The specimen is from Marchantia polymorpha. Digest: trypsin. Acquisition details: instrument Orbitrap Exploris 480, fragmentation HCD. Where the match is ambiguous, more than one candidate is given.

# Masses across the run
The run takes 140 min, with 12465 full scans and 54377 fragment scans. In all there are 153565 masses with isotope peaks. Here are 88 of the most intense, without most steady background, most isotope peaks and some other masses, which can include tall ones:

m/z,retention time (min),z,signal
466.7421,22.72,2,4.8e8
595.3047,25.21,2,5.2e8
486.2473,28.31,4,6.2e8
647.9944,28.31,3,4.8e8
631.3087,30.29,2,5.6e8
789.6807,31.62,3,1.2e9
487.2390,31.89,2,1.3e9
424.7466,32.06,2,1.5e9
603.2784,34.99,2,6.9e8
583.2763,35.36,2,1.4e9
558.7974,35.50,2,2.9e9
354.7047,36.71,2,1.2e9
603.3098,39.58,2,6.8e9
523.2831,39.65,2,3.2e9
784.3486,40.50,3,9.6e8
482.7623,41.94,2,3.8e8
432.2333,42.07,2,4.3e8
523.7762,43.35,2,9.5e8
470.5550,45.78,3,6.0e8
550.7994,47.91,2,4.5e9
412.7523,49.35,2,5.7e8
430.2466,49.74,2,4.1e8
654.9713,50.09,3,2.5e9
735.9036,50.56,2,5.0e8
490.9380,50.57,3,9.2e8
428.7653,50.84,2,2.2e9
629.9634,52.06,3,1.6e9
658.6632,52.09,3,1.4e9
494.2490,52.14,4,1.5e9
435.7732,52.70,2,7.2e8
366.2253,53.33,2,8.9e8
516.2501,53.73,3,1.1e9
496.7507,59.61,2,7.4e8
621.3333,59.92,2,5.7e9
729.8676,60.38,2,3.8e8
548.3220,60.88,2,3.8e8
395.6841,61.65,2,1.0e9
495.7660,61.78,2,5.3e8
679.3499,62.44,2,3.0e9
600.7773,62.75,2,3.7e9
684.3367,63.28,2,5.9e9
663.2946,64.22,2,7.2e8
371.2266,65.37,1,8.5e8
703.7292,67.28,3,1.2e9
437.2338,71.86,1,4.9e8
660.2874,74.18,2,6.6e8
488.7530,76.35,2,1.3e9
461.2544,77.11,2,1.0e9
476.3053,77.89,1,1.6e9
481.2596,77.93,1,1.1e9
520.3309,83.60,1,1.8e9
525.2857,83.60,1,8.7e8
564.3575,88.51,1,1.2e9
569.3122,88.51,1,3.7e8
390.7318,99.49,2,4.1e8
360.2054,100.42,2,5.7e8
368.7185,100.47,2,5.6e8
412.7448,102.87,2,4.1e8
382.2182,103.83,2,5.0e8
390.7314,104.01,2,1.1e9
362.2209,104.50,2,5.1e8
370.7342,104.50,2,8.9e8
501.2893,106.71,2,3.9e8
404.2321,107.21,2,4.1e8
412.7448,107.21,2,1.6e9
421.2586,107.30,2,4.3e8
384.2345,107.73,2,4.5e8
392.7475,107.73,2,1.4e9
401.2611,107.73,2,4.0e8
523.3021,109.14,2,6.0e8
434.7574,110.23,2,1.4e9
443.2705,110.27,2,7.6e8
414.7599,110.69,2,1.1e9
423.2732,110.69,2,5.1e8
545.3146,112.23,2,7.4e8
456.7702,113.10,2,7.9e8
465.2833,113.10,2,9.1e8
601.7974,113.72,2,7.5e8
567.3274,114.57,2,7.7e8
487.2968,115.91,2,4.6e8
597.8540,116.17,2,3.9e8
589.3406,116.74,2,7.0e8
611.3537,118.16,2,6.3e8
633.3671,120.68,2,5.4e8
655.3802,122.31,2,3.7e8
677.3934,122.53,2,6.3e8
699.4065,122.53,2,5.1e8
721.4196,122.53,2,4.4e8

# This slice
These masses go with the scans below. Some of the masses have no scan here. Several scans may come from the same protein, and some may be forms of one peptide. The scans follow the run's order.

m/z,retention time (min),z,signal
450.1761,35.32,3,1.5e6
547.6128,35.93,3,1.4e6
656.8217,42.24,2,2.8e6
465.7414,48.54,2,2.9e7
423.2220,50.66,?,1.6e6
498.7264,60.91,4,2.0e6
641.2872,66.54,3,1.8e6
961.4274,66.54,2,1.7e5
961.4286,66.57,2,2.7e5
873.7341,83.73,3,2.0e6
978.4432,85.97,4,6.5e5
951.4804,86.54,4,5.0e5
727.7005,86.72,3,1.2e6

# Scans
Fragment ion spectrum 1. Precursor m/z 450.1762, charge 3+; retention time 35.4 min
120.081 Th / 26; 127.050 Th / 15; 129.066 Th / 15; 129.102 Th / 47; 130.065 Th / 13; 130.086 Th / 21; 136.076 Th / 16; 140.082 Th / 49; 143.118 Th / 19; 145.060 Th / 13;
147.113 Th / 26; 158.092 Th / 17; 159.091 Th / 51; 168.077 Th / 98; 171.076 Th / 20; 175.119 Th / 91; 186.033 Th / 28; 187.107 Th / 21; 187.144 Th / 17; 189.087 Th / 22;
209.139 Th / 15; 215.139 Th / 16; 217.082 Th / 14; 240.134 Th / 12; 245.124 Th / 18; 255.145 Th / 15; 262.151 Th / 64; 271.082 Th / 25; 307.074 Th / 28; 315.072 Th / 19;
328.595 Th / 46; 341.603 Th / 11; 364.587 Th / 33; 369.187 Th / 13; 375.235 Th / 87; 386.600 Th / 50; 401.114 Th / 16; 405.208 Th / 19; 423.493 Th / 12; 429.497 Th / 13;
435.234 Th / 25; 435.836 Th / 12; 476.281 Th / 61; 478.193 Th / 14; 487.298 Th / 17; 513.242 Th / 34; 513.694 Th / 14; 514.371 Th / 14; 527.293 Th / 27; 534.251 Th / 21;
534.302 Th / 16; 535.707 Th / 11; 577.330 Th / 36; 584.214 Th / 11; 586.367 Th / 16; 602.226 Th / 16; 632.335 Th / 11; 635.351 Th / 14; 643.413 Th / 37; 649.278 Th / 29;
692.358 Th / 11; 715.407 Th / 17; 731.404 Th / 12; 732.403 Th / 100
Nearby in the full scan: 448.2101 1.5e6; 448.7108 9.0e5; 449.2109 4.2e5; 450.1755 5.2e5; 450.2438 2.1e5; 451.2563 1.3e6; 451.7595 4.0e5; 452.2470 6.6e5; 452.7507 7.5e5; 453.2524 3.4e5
Plausible peptides:
1. TDDTADDTTLSR and a calcium ion in place of two protons (+37.947 Da), position not fixed by the fragments, probability 90%
Source protein: Uncharacterized protein (MARPO_0081s0068, A0A2R6WKH0)
Labelled peaks:
158.092 → y1-17
175.119 → y1
189.087 → a2
217.082 → b2
245.124 → y2-17
262.151 → y2
375.235 → y3
476.281 → y4
577.330 → y5
692.358 → y6

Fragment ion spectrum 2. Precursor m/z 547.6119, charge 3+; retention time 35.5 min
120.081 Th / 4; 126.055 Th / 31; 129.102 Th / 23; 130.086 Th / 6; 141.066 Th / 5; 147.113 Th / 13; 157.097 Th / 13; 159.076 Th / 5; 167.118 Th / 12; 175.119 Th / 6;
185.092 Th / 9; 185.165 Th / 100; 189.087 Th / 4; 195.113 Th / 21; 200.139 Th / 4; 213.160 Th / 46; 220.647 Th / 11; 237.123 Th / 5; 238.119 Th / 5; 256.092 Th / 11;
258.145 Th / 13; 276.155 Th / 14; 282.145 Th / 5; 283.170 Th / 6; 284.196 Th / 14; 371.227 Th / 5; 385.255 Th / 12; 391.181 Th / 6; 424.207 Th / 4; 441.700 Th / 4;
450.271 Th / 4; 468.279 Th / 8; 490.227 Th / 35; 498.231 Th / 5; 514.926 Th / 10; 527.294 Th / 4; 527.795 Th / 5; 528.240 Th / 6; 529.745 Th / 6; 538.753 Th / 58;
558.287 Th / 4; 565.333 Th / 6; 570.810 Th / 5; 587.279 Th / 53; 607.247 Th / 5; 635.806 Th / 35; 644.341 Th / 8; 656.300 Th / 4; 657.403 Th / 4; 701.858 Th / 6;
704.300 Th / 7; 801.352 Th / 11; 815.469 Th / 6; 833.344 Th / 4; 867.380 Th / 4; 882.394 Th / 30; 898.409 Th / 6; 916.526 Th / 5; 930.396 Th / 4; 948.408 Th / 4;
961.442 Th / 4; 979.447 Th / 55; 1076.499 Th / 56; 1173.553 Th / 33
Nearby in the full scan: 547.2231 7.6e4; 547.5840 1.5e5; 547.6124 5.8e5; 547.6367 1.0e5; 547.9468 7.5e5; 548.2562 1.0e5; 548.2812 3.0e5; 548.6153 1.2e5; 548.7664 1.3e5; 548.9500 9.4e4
Plausible peptides:
1. VIASPPPPPEQHDEK, probability 99%
Source protein: Uncharacterized protein (MARPO_0081s0068, A0A2R6WKH0)
Labelled peaks:
129.102 → y1-18
130.086 → y1-17
141.066 → internal AS-18
147.113 → y1
157.097 → internal SP-28
159.076 → internal AS
167.118 → internal PP-28
185.092 → internal SP
185.165 → a2
195.113 → internal PP
213.160 → b2
258.145 → y2-18
276.155 → y2
282.145 → internal SPP
284.196 → b3
371.227 → b4
391.181 → y3
441.700 → y7^2
450.271 → b5-18
468.279 → b5
490.227 → y8^2
528.240 → y4
529.745 → y9-18^2
538.753 → y9^2
565.333 → b6
587.279 → y10^2
607.247 → internal PEQHD
635.806 → y11^2
656.300 → y5
704.300 → internal PPEQHD
882.394 → y7
961.442 → y8-18
979.447 → y8
1076.499 → y9
1173.553 → y10

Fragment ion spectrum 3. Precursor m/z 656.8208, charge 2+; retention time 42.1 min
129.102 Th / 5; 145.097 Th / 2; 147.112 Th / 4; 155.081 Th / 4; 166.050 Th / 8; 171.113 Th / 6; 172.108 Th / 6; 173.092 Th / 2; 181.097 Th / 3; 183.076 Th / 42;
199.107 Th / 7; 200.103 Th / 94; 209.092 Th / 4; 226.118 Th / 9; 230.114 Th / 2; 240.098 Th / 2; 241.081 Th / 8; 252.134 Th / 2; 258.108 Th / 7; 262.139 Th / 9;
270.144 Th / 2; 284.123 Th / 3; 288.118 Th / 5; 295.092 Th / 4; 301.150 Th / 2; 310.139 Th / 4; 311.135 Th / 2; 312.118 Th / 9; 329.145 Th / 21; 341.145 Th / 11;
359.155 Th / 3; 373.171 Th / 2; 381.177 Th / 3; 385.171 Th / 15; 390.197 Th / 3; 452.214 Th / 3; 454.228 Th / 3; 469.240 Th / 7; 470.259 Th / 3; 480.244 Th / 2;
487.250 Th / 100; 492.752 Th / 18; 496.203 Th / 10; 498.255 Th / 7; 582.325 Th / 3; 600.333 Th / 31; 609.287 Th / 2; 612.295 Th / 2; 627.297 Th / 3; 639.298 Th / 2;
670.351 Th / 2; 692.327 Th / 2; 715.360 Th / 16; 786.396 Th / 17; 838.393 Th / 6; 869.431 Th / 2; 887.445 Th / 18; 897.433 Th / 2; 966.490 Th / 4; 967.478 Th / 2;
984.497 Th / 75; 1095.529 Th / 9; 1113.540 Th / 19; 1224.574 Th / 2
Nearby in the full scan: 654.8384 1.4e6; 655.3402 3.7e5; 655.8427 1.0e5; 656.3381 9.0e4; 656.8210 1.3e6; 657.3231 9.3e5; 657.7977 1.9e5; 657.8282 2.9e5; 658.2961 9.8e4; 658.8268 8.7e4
Plausible peptides:
1. AQEPTADLPQDK, probability 99%
Source protein: Uncharacterized protein (MARPO_0081s0068, A0A2R6WKH0)
Labelled peaks:
129.102 → y1-18
145.097 → internal TA-28
147.112 → y1
155.081 → internal TA-18
171.113 → internal PT-28
172.108 → a2
173.092 → internal TA
181.097 → internal PT-18
183.076 → b2-17
199.107 → internal PT
200.103 → b2
226.118 → internal PQ
230.114 → internal QE-28
240.098 → internal QE-18
252.134 → internal PTA-18
258.108 → internal QE
262.139 → y2
270.144 → internal PTA
288.118 → internal TAD
301.150 → a3
311.135 → b3-18
312.118 → b3-17
329.145 → b3
341.145 → internal PQD
373.171 → y3-17
385.171 → internal PTAD
390.197 → y3
454.228 → internal DLPQ
469.240 → y4-18
487.250 → y4
492.752 → y9^2
498.255 → internal PTADL
582.325 → y5-18
600.333 → y5
612.295 → y11-18^2
715.360 → y6
786.396 → y7
869.431 → y8-18
887.445 → y8
966.490 → y9-18
967.478 → y9-17
984.497 → y9
1095.529 → y10-18
1113.540 → y10
1224.574 → y11-17

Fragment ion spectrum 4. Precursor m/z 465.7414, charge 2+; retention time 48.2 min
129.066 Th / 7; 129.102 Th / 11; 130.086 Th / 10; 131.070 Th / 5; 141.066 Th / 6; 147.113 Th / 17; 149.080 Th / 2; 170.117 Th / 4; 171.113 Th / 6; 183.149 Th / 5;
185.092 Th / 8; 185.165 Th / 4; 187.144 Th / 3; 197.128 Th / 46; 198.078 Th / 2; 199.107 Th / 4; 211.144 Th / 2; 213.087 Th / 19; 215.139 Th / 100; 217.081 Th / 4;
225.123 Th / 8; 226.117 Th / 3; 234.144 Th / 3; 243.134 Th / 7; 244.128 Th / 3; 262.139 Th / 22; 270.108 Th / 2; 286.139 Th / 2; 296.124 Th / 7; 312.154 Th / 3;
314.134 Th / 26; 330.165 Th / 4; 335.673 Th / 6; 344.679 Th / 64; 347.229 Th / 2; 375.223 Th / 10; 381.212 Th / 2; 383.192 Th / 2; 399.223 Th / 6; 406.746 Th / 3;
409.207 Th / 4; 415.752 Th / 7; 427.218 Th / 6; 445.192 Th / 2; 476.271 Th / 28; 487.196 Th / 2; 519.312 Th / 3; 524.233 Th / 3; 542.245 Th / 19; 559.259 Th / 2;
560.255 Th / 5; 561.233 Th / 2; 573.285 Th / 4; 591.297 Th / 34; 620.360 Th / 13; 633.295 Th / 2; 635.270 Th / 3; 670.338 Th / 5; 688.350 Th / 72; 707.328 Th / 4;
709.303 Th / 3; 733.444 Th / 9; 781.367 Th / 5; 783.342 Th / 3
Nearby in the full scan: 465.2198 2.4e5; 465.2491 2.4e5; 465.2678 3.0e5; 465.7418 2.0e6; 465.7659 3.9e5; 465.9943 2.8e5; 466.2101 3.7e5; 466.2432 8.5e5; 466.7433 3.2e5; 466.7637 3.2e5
Plausible peptides:
1. ELPDTLDK, probability 99%
Source protein: Uncharacterized protein (MARPO_0081s0068, A0A2R6WKH0)
Labelled peaks:
129.102 → y1-18
130.086 → y1-17
147.113 → y1
183.149 → internal LP-28
185.092 → internal PD-28
211.144 → internal LP
213.087 → internal PD
215.139 → a2
217.081 → internal DT
225.123 → b2-18
243.134 → b2
244.128 → y2-18
262.139 → y2
296.124 → internal PDT-18
312.154 → internal DTL-18
314.134 → internal PDT
330.165 → internal DTL
335.673 → y6-18^2
344.679 → y6^2
375.223 → y3
427.218 → internal LPDT
445.192 → internal DTLD
476.271 → y4
542.245 → internal PDTLD
573.285 → y5-18
591.297 → y5
670.338 → y6-18
688.350 → y6

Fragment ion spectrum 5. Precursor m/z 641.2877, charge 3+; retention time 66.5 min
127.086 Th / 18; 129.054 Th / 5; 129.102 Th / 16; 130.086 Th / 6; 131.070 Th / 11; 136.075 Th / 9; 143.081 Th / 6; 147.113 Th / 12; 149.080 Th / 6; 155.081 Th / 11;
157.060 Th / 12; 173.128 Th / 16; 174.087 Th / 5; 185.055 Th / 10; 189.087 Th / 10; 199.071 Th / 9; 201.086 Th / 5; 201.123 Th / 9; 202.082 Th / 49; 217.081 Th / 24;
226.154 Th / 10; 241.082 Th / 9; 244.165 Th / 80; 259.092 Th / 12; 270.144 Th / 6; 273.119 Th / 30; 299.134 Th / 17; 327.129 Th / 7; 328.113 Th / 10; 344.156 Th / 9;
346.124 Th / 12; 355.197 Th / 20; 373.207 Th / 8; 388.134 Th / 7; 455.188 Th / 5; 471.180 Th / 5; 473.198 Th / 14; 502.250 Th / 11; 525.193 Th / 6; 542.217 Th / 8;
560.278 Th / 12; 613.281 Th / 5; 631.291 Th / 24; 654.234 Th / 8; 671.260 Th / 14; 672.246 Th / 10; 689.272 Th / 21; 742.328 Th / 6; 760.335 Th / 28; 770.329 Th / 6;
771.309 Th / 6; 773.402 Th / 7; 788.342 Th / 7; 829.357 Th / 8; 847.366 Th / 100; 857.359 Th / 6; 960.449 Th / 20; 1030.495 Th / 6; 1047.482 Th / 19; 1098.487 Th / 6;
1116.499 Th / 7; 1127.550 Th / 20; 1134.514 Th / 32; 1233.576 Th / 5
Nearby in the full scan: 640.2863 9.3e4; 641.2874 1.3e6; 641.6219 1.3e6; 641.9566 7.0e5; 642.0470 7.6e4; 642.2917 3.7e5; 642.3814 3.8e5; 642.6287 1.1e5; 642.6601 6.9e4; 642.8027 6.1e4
Plausible peptides:
1. SNAAESEVSSLSEEEEPK, probability 99%
Source protein: Uncharacterized protein (MARPO_0081s0068, A0A2R6WKH0)
Labelled peaks:
129.102 → y1-18
130.086 → y1-17
143.081 → internal AA
147.113 → y1
173.128 → internal SL-28
174.087 → a2
185.055 → b2-17
189.087 → internal ES-28
199.071 → internal ES-18
201.086 → internal AE
201.123 → internal SL
202.082 → b2
217.081 → internal ES
226.154 → y2-18
241.082 → internal EE-18
244.165 → y2
259.092 → internal EE
273.119 → b3
327.129 → b4-17
328.113 → internal ESE-18
344.156 → b4
346.124 → internal ESE
355.197 → y3-18
373.207 → y3
388.134 → internal EEE
455.188 → b5-18
473.198 → b5
502.250 → y4
542.217 → b6-18
613.281 → y5-18
631.291 → y5
671.260 → b7-18
672.246 → b7-17
689.272 → b7
742.328 → y6-18
760.335 → y6
770.329 → b8-18
771.309 → b8-17
788.342 → b8
829.357 → y7-18
847.366 → y7
857.359 → b9-18
960.449 → y8
1047.482 → y9
1116.499 → y10-18
1134.514 → y10
1233.576 → y11

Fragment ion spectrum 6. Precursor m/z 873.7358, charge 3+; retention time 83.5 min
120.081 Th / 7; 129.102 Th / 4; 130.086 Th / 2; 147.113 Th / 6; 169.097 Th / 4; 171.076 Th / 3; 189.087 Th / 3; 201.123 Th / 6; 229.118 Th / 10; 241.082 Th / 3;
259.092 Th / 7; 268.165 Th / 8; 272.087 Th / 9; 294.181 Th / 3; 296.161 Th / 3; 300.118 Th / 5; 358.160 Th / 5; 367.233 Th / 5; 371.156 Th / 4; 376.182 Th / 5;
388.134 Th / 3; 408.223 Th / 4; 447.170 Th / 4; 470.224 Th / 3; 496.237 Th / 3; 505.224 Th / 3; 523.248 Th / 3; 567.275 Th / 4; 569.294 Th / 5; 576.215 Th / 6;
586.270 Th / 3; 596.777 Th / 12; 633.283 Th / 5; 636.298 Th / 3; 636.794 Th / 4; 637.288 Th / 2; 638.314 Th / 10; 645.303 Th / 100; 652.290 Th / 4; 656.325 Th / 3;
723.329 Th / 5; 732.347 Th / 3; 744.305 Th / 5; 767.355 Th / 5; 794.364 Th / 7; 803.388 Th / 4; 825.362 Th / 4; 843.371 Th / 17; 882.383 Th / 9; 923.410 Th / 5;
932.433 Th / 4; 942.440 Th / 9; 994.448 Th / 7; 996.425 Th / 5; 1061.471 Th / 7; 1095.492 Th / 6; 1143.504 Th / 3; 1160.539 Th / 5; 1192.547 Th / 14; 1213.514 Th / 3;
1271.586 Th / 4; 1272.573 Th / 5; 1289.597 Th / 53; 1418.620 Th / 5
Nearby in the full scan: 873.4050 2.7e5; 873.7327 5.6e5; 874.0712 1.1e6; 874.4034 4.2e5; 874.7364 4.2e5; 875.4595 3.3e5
Plausible peptides:
1. STEEEPAVVSDSVPPTAEAAEDNFK, probability 99%
Source protein: Uncharacterized protein (MARPO_0081s0068, A0A2R6WKH0)
Labelled peaks:
120.081 → Imm-F
129.102 → y1-18
130.086 → y1-17
147.113 → y1
169.097 → internal PA
171.076 → b2-18
189.087 → b2
241.082 → internal EE-18
259.092 → internal EE
268.165 → internal PAV
294.181 → y2
296.161 → internal PPT
300.118 → b3-18
367.233 → internal PAVV
388.134 → internal EEE
408.223 → y3
447.170 → b4
470.224 → internal PTAEA
496.237 → internal PPTAE
523.248 → y4
567.275 → internal PPTAEA
569.294 → internal PAVVSD
576.215 → b5
596.777 → y11^2
636.298 → y12-18^2
636.794 → y12-17^2
645.303 → y12^2
652.290 → y5
723.329 → y6
744.305 → b7
794.364 → y7
825.362 → b8-18
843.371 → b8
923.410 → y8
942.440 → b9
994.448 → y9
1095.492 → y10
1192.547 → y11
1213.514 → b12-18
1271.586 → y12-18
1272.573 → y12-17
1289.597 → y12

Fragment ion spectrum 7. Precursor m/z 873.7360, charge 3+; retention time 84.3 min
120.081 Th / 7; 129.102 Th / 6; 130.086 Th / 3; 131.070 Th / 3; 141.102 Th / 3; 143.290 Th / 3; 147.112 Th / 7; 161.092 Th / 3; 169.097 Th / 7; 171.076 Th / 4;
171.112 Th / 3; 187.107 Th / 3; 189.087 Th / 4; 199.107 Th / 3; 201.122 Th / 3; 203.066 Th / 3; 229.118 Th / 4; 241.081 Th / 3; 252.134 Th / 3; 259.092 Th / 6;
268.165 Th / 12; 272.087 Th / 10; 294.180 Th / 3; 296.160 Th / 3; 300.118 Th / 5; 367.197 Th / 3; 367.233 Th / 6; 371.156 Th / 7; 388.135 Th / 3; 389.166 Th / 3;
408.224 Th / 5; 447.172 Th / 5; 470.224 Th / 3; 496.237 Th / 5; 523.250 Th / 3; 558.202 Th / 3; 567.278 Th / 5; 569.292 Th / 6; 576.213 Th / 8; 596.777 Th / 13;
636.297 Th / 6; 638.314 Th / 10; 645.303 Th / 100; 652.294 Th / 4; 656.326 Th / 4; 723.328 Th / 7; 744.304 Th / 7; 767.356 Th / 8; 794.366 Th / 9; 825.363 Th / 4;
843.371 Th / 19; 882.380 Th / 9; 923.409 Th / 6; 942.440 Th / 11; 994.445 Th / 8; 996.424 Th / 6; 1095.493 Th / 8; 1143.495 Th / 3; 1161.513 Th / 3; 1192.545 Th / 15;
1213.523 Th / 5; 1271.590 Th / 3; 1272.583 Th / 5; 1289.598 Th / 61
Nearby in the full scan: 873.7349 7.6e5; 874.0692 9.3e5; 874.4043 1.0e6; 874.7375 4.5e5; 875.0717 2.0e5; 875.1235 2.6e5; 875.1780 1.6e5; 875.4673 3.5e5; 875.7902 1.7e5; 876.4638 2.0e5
Same precursor as scan 6. Shared peaks include scan 6's y7, y8, y9, y10, y11, y11^2, y12 and y12^2.
Plausible peptides:
1. STEEEPAVVSDSVPPTAEAAEDNFK, probability 99%
Source protein: Uncharacterized protein (MARPO_0081s0068, A0A2R6WKH0)
Labelled peaks:
120.081 → Imm-F
129.102 → y1-18
130.086 → y1-17
141.102 → internal PA-28
147.112 → y1
161.092 → a2
169.097 → internal PA
171.076 → b2-18
171.112 → internal AV
187.107 → internal VS
189.087 → b2
199.107 → internal PT
203.066 → internal SD
241.081 → internal EE-18
259.092 → internal EE
268.165 → internal PAV
294.180 → y2
296.160 → internal PPT
300.118 → b3-18
367.197 → internal PPTA
367.233 → internal PAVV
388.135 → internal EEE
389.166 → internal VSDS
408.224 → y3
447.172 → b4
470.224 → internal PTAEA
496.237 → internal PPTAE
523.250 → y4
558.202 → b5-18
567.278 → internal PPTAEA
569.292 → internal PAVVSD
576.213 → b5
596.777 → y11^2
636.297 → y12-18^2
645.303 → y12^2
652.294 → y5
723.328 → y6
744.304 → b7
794.366 → y7
825.363 → b8-18
843.371 → b8
923.409 → y8
942.440 → b9
994.445 → y9
1095.493 → y10
1192.545 → y11
1213.523 → b12-18
1271.590 → y12-18
1272.583 → y12-17
1289.598 → y12

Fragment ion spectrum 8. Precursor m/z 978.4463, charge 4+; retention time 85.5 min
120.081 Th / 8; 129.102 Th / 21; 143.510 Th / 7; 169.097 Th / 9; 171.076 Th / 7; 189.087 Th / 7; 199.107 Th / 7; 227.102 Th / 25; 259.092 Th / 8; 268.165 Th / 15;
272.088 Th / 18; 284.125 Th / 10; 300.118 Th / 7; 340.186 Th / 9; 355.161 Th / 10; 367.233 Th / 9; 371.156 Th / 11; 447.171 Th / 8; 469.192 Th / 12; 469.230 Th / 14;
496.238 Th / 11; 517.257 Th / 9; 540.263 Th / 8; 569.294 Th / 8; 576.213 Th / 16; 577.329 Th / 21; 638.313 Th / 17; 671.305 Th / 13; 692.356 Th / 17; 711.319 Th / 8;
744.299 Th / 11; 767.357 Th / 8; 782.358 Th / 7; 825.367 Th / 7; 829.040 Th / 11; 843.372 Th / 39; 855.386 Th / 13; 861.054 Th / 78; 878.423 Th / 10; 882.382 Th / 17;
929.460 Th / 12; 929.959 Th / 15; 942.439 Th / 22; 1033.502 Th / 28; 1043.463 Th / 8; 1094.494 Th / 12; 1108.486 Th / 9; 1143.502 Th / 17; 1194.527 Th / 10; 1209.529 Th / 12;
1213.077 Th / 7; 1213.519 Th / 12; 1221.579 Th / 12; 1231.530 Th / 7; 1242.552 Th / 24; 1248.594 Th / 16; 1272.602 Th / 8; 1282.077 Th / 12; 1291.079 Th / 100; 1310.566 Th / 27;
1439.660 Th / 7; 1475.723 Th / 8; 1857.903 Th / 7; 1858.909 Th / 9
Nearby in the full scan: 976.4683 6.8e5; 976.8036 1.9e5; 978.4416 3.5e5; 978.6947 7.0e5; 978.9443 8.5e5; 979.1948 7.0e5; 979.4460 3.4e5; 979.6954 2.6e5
Compared with scan 7, the neutral mass is about 1291.57 Da heavier. Shared peaks include that scan's b2, b4, b5, b7, b8 and b9. Moved by the same mass, divided by the ion's charge: scan 7's y11^2 to 1242.552 (y23^2 here), y12^2 to 1291.079 (y24^2 here).
Plausible peptides:
1. STEEEPAVVSDSVPPTAEAAEDNFKTDDTADDTTLSR, probability 90%
Source protein: Uncharacterized protein (MARPO_0081s0068, A0A2R6WKH0)
Labelled peaks:
120.081 → Imm-F
169.097 → internal PA
171.076 → b2-18
189.087 → b2
199.107 → internal PT
227.102 → internal EP
259.092 → internal EE
268.165 → internal PAV
300.118 → b3-18
367.233 → internal PAVV
447.171 → b4
496.238 → internal PPTAE
569.294 → internal PAVVSD
576.213 → b5
577.329 → y5
692.356 → y6
711.319 → y13-17^2
744.299 → b7
825.367 → b8-18
843.372 → b8
861.054 → y24^3
878.423 → y8
942.439 → b9
1043.463 → y19^2
1094.494 → y10
1143.502 → y21^2
1209.529 → y11
1213.519 → b12-18
1231.530 → b12
1242.552 → y23^2
1282.077 → y24-18^2
1291.079 → y24^2
1310.566 → y12

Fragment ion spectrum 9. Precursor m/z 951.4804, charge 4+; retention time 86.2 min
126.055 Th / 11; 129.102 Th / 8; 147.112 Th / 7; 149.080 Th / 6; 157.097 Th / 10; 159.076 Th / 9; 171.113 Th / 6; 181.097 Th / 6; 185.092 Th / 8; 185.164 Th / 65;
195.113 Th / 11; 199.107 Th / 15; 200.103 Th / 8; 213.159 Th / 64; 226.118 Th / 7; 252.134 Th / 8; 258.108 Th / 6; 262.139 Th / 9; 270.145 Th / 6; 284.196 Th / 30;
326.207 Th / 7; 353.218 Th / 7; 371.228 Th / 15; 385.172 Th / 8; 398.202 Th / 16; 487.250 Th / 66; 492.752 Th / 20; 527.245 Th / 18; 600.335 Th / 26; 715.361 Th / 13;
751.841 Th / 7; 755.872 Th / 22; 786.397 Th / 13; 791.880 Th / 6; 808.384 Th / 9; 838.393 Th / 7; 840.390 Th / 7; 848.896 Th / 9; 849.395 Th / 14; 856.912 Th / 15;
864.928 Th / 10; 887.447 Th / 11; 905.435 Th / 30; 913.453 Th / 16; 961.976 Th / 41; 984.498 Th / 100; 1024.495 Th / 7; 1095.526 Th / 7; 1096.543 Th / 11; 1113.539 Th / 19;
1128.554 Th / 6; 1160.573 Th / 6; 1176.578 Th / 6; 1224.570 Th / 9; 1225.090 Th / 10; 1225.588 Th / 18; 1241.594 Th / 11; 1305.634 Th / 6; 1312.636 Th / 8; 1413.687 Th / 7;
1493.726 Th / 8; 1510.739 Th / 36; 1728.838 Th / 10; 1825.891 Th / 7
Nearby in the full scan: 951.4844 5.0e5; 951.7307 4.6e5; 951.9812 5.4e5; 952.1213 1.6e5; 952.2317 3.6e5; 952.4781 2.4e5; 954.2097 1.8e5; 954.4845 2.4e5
Against scan 2, the neutral mass is about 2162.08 Da heavier. Recurring here: scan 2's b2, b3, b4 and y1.
Plausible peptides:
1. VIASPPPPPEQHDEKETVDILPTAQEPTADLPQDK, probability 90%
Source protein: Uncharacterized protein (MARPO_0081s0068, A0A2R6WKH0)
Labelled peaks:
129.102 → y1-18
147.112 → y1
157.097 → internal SP-28
159.076 → internal AS
171.113 → internal PT-28
181.097 → internal PT-18
185.092 → internal SP
185.164 → a2
195.113 → internal PP
199.107 → internal PT
200.103 → internal AQ
213.159 → b2
226.118 → internal PQ
252.134 → internal PTA-18
258.108 → internal EQ
262.139 → y2
270.145 → internal PTA
284.196 → b3
353.218 → b4-18
371.228 → b4
385.172 → internal PTAD
398.202 → internal PTAQ
487.250 → y4
492.752 → y9^2
527.245 → internal PTAQE
600.335 → y5
715.361 → y6
755.872 → y14^2
786.397 → y7
887.447 → y8
984.498 → y9
1095.526 → y10-18
1113.539 → y10
1224.570 → y11-17
1241.594 → y11
1312.636 → y12
1413.687 → y13
1510.739 → y14

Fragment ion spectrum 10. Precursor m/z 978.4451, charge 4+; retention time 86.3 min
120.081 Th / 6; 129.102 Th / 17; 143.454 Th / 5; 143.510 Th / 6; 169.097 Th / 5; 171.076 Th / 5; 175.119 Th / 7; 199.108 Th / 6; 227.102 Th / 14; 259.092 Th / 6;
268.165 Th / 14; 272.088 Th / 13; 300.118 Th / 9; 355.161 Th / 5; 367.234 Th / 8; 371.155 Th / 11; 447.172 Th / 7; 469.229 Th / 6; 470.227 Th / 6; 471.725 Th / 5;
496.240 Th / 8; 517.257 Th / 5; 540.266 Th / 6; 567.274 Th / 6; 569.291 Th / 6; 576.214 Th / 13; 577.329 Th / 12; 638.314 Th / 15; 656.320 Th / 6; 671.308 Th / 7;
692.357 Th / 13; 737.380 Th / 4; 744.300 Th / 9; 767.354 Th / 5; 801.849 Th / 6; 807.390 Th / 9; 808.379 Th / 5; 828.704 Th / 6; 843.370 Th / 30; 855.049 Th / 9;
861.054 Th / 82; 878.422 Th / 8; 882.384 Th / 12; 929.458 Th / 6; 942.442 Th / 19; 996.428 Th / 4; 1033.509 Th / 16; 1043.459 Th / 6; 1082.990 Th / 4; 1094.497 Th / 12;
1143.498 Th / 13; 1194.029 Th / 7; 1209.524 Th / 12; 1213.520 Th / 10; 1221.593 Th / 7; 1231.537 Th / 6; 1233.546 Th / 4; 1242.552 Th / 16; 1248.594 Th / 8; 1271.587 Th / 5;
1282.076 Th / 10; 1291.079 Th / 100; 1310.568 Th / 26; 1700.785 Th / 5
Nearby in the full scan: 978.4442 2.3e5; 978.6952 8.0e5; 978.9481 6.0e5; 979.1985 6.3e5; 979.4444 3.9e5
The same precursor as scan 8. The peaks in common include that scan's y10, y11, y12, y19^2, y21^2, y23^2, y24^2 and y24^3.
Plausible peptides:
1. STEEEPAVVSDSVPPTAEAAEDNFKTDDTADDTTLSR, probability 99%
Source protein: Uncharacterized protein (MARPO_0081s0068, A0A2R6WKH0)
Labelled peaks:
120.081 → Imm-F
169.097 → internal PA
171.076 → b2-18
175.119 → y1
199.108 → internal PT
227.102 → internal EP
259.092 → internal EE
268.165 → internal PAV
300.118 → b3-18
367.234 → internal PAVV
447.172 → b4
470.227 → internal PTAEA
496.240 → internal PPTAE
567.274 → internal PPTAEA
569.291 → internal PAVVSD
576.214 → b5
577.329 → y5
692.357 → y6
744.300 → b7
807.390 → y7
828.704 → y23^3
843.370 → b8
861.054 → y24^3
878.422 → y8
942.442 → b9
1043.459 → y19^2
1094.497 → y10
1143.498 → y21^2
1194.029 → y22^2
1209.524 → y11
1213.520 → b12-18
1231.537 → b12
1233.546 → y23-18^2
1242.552 → y23^2
1282.076 → y24-18^2
1291.079 → y24^2
1310.568 → y12

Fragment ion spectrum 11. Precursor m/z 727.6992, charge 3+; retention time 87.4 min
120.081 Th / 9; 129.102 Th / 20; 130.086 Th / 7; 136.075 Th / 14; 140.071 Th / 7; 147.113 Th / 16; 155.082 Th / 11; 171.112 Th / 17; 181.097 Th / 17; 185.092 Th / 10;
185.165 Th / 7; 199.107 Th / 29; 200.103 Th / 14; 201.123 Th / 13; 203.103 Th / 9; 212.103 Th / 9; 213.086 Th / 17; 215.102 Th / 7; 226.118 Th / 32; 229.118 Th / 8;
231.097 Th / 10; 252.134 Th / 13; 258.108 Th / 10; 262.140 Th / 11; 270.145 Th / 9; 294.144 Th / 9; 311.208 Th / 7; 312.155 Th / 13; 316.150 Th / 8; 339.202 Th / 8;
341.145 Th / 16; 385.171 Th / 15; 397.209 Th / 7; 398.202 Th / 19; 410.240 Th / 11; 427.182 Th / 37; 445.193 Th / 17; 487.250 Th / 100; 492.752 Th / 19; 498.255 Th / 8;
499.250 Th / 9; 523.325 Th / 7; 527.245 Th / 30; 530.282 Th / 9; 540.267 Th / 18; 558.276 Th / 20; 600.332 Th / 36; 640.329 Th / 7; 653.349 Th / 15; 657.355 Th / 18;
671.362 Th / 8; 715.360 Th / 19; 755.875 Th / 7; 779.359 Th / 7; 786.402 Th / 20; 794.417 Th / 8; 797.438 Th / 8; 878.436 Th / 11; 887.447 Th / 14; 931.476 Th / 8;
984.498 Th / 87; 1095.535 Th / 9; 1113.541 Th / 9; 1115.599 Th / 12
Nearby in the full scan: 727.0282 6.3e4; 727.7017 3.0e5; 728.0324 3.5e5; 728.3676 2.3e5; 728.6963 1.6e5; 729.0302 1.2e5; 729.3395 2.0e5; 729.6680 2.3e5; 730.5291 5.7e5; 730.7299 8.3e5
Compared with scan 3, the neutral mass is about 868.45 Da heavier. The peaks in common include scan 3's y4, y5, y6, y7, y8, y9, y9^2 and y10.
Plausible peptides:
1. ETVDILPTAQEPTADLPQDK, probability 99%
Source protein: Uncharacterized protein (MARPO_0081s0068, A0A2R6WKH0)
Labelled peaks:
129.102 → y1-18
130.086 → y1-17
147.113 → y1
171.112 → internal PT-28
181.097 → internal PT-18
199.107 → internal PT
200.103 → internal AQ
201.123 → internal TV
203.103 → a2
213.086 → b2-18
215.102 → internal VD
226.118 → internal PQ
229.118 → internal DI
231.097 → b2
252.134 → internal PTA-18
258.108 → internal QE
262.140 → y2
270.145 → internal PTA
312.155 → b3-18
316.150 → internal TVD
339.202 → internal LPQ
341.145 → internal PQD
385.171 → internal PTAD
397.209 → internal ADLP
398.202 → internal PTAQ
427.182 → b4-18
445.193 → b4
487.250 → y4
492.752 → y9^2
498.255 → internal PTADL
527.245 → internal PTAQE
530.282 → a5
540.267 → b5-18
558.276 → b5
600.332 → y5
653.349 → b6-18
671.362 → b6
715.360 → y6
755.875 → y14^2
786.402 → y7
887.447 → y8
984.498 → y9
1095.535 → y10-18
1113.541 → y10

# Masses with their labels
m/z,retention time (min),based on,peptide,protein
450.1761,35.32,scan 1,TDDTADDTTLSR with a calcium ion in place of two protons (+37.947 Da); the site is not settled,Uncharacterized protein (A0A2R6WKH0)
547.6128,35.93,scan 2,VIASPPPPPEQHDEK,Uncharacterized protein (A0A2R6WKH0)
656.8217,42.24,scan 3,AQEPTADLPQDK,Uncharacterized protein (A0A2R6WKH0)
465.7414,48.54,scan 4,ELPDTLDK,Uncharacterized protein (A0A2R6WKH0)
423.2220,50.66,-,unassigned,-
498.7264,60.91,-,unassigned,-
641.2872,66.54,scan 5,SNAAESEVSSLSEEEEPK,Uncharacterized protein (A0A2R6WKH0)
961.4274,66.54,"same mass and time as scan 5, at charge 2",SNAAESEVSSLSEEEEPK,Uncharacterized protein (A0A2R6WKH0)
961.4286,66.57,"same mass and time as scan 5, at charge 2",SNAAESEVSSLSEEEEPK,Uncharacterized protein (A0A2R6WKH0)
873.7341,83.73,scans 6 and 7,STEEEPAVVSDSVPPTAEAAEDNFK,Uncharacterized protein (A0A2R6WKH0)
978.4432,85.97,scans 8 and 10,STEEEPAVVSDSVPPTAEAAEDNFKTDDTADDTTLSR,Uncharacterized protein (A0A2R6WKH0)
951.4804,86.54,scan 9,VIASPPPPPEQHDEKETVDILPTAQEPTADLPQDK,Uncharacterized protein (A0A2R6WKH0)
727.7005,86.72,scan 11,ETVDILPTAQEPTADLPQDK,Uncharacterized protein (A0A2R6WKH0)

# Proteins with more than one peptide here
- Scans 1, 2, 3, 4, 5, 6, 7, 8, 9, 10 and 11: 9 peptides of Uncharacterized protein (MARPO_0081s0068, A0A2R6WKH0). These scans cover residues 1278-1375 of its 9934 residues.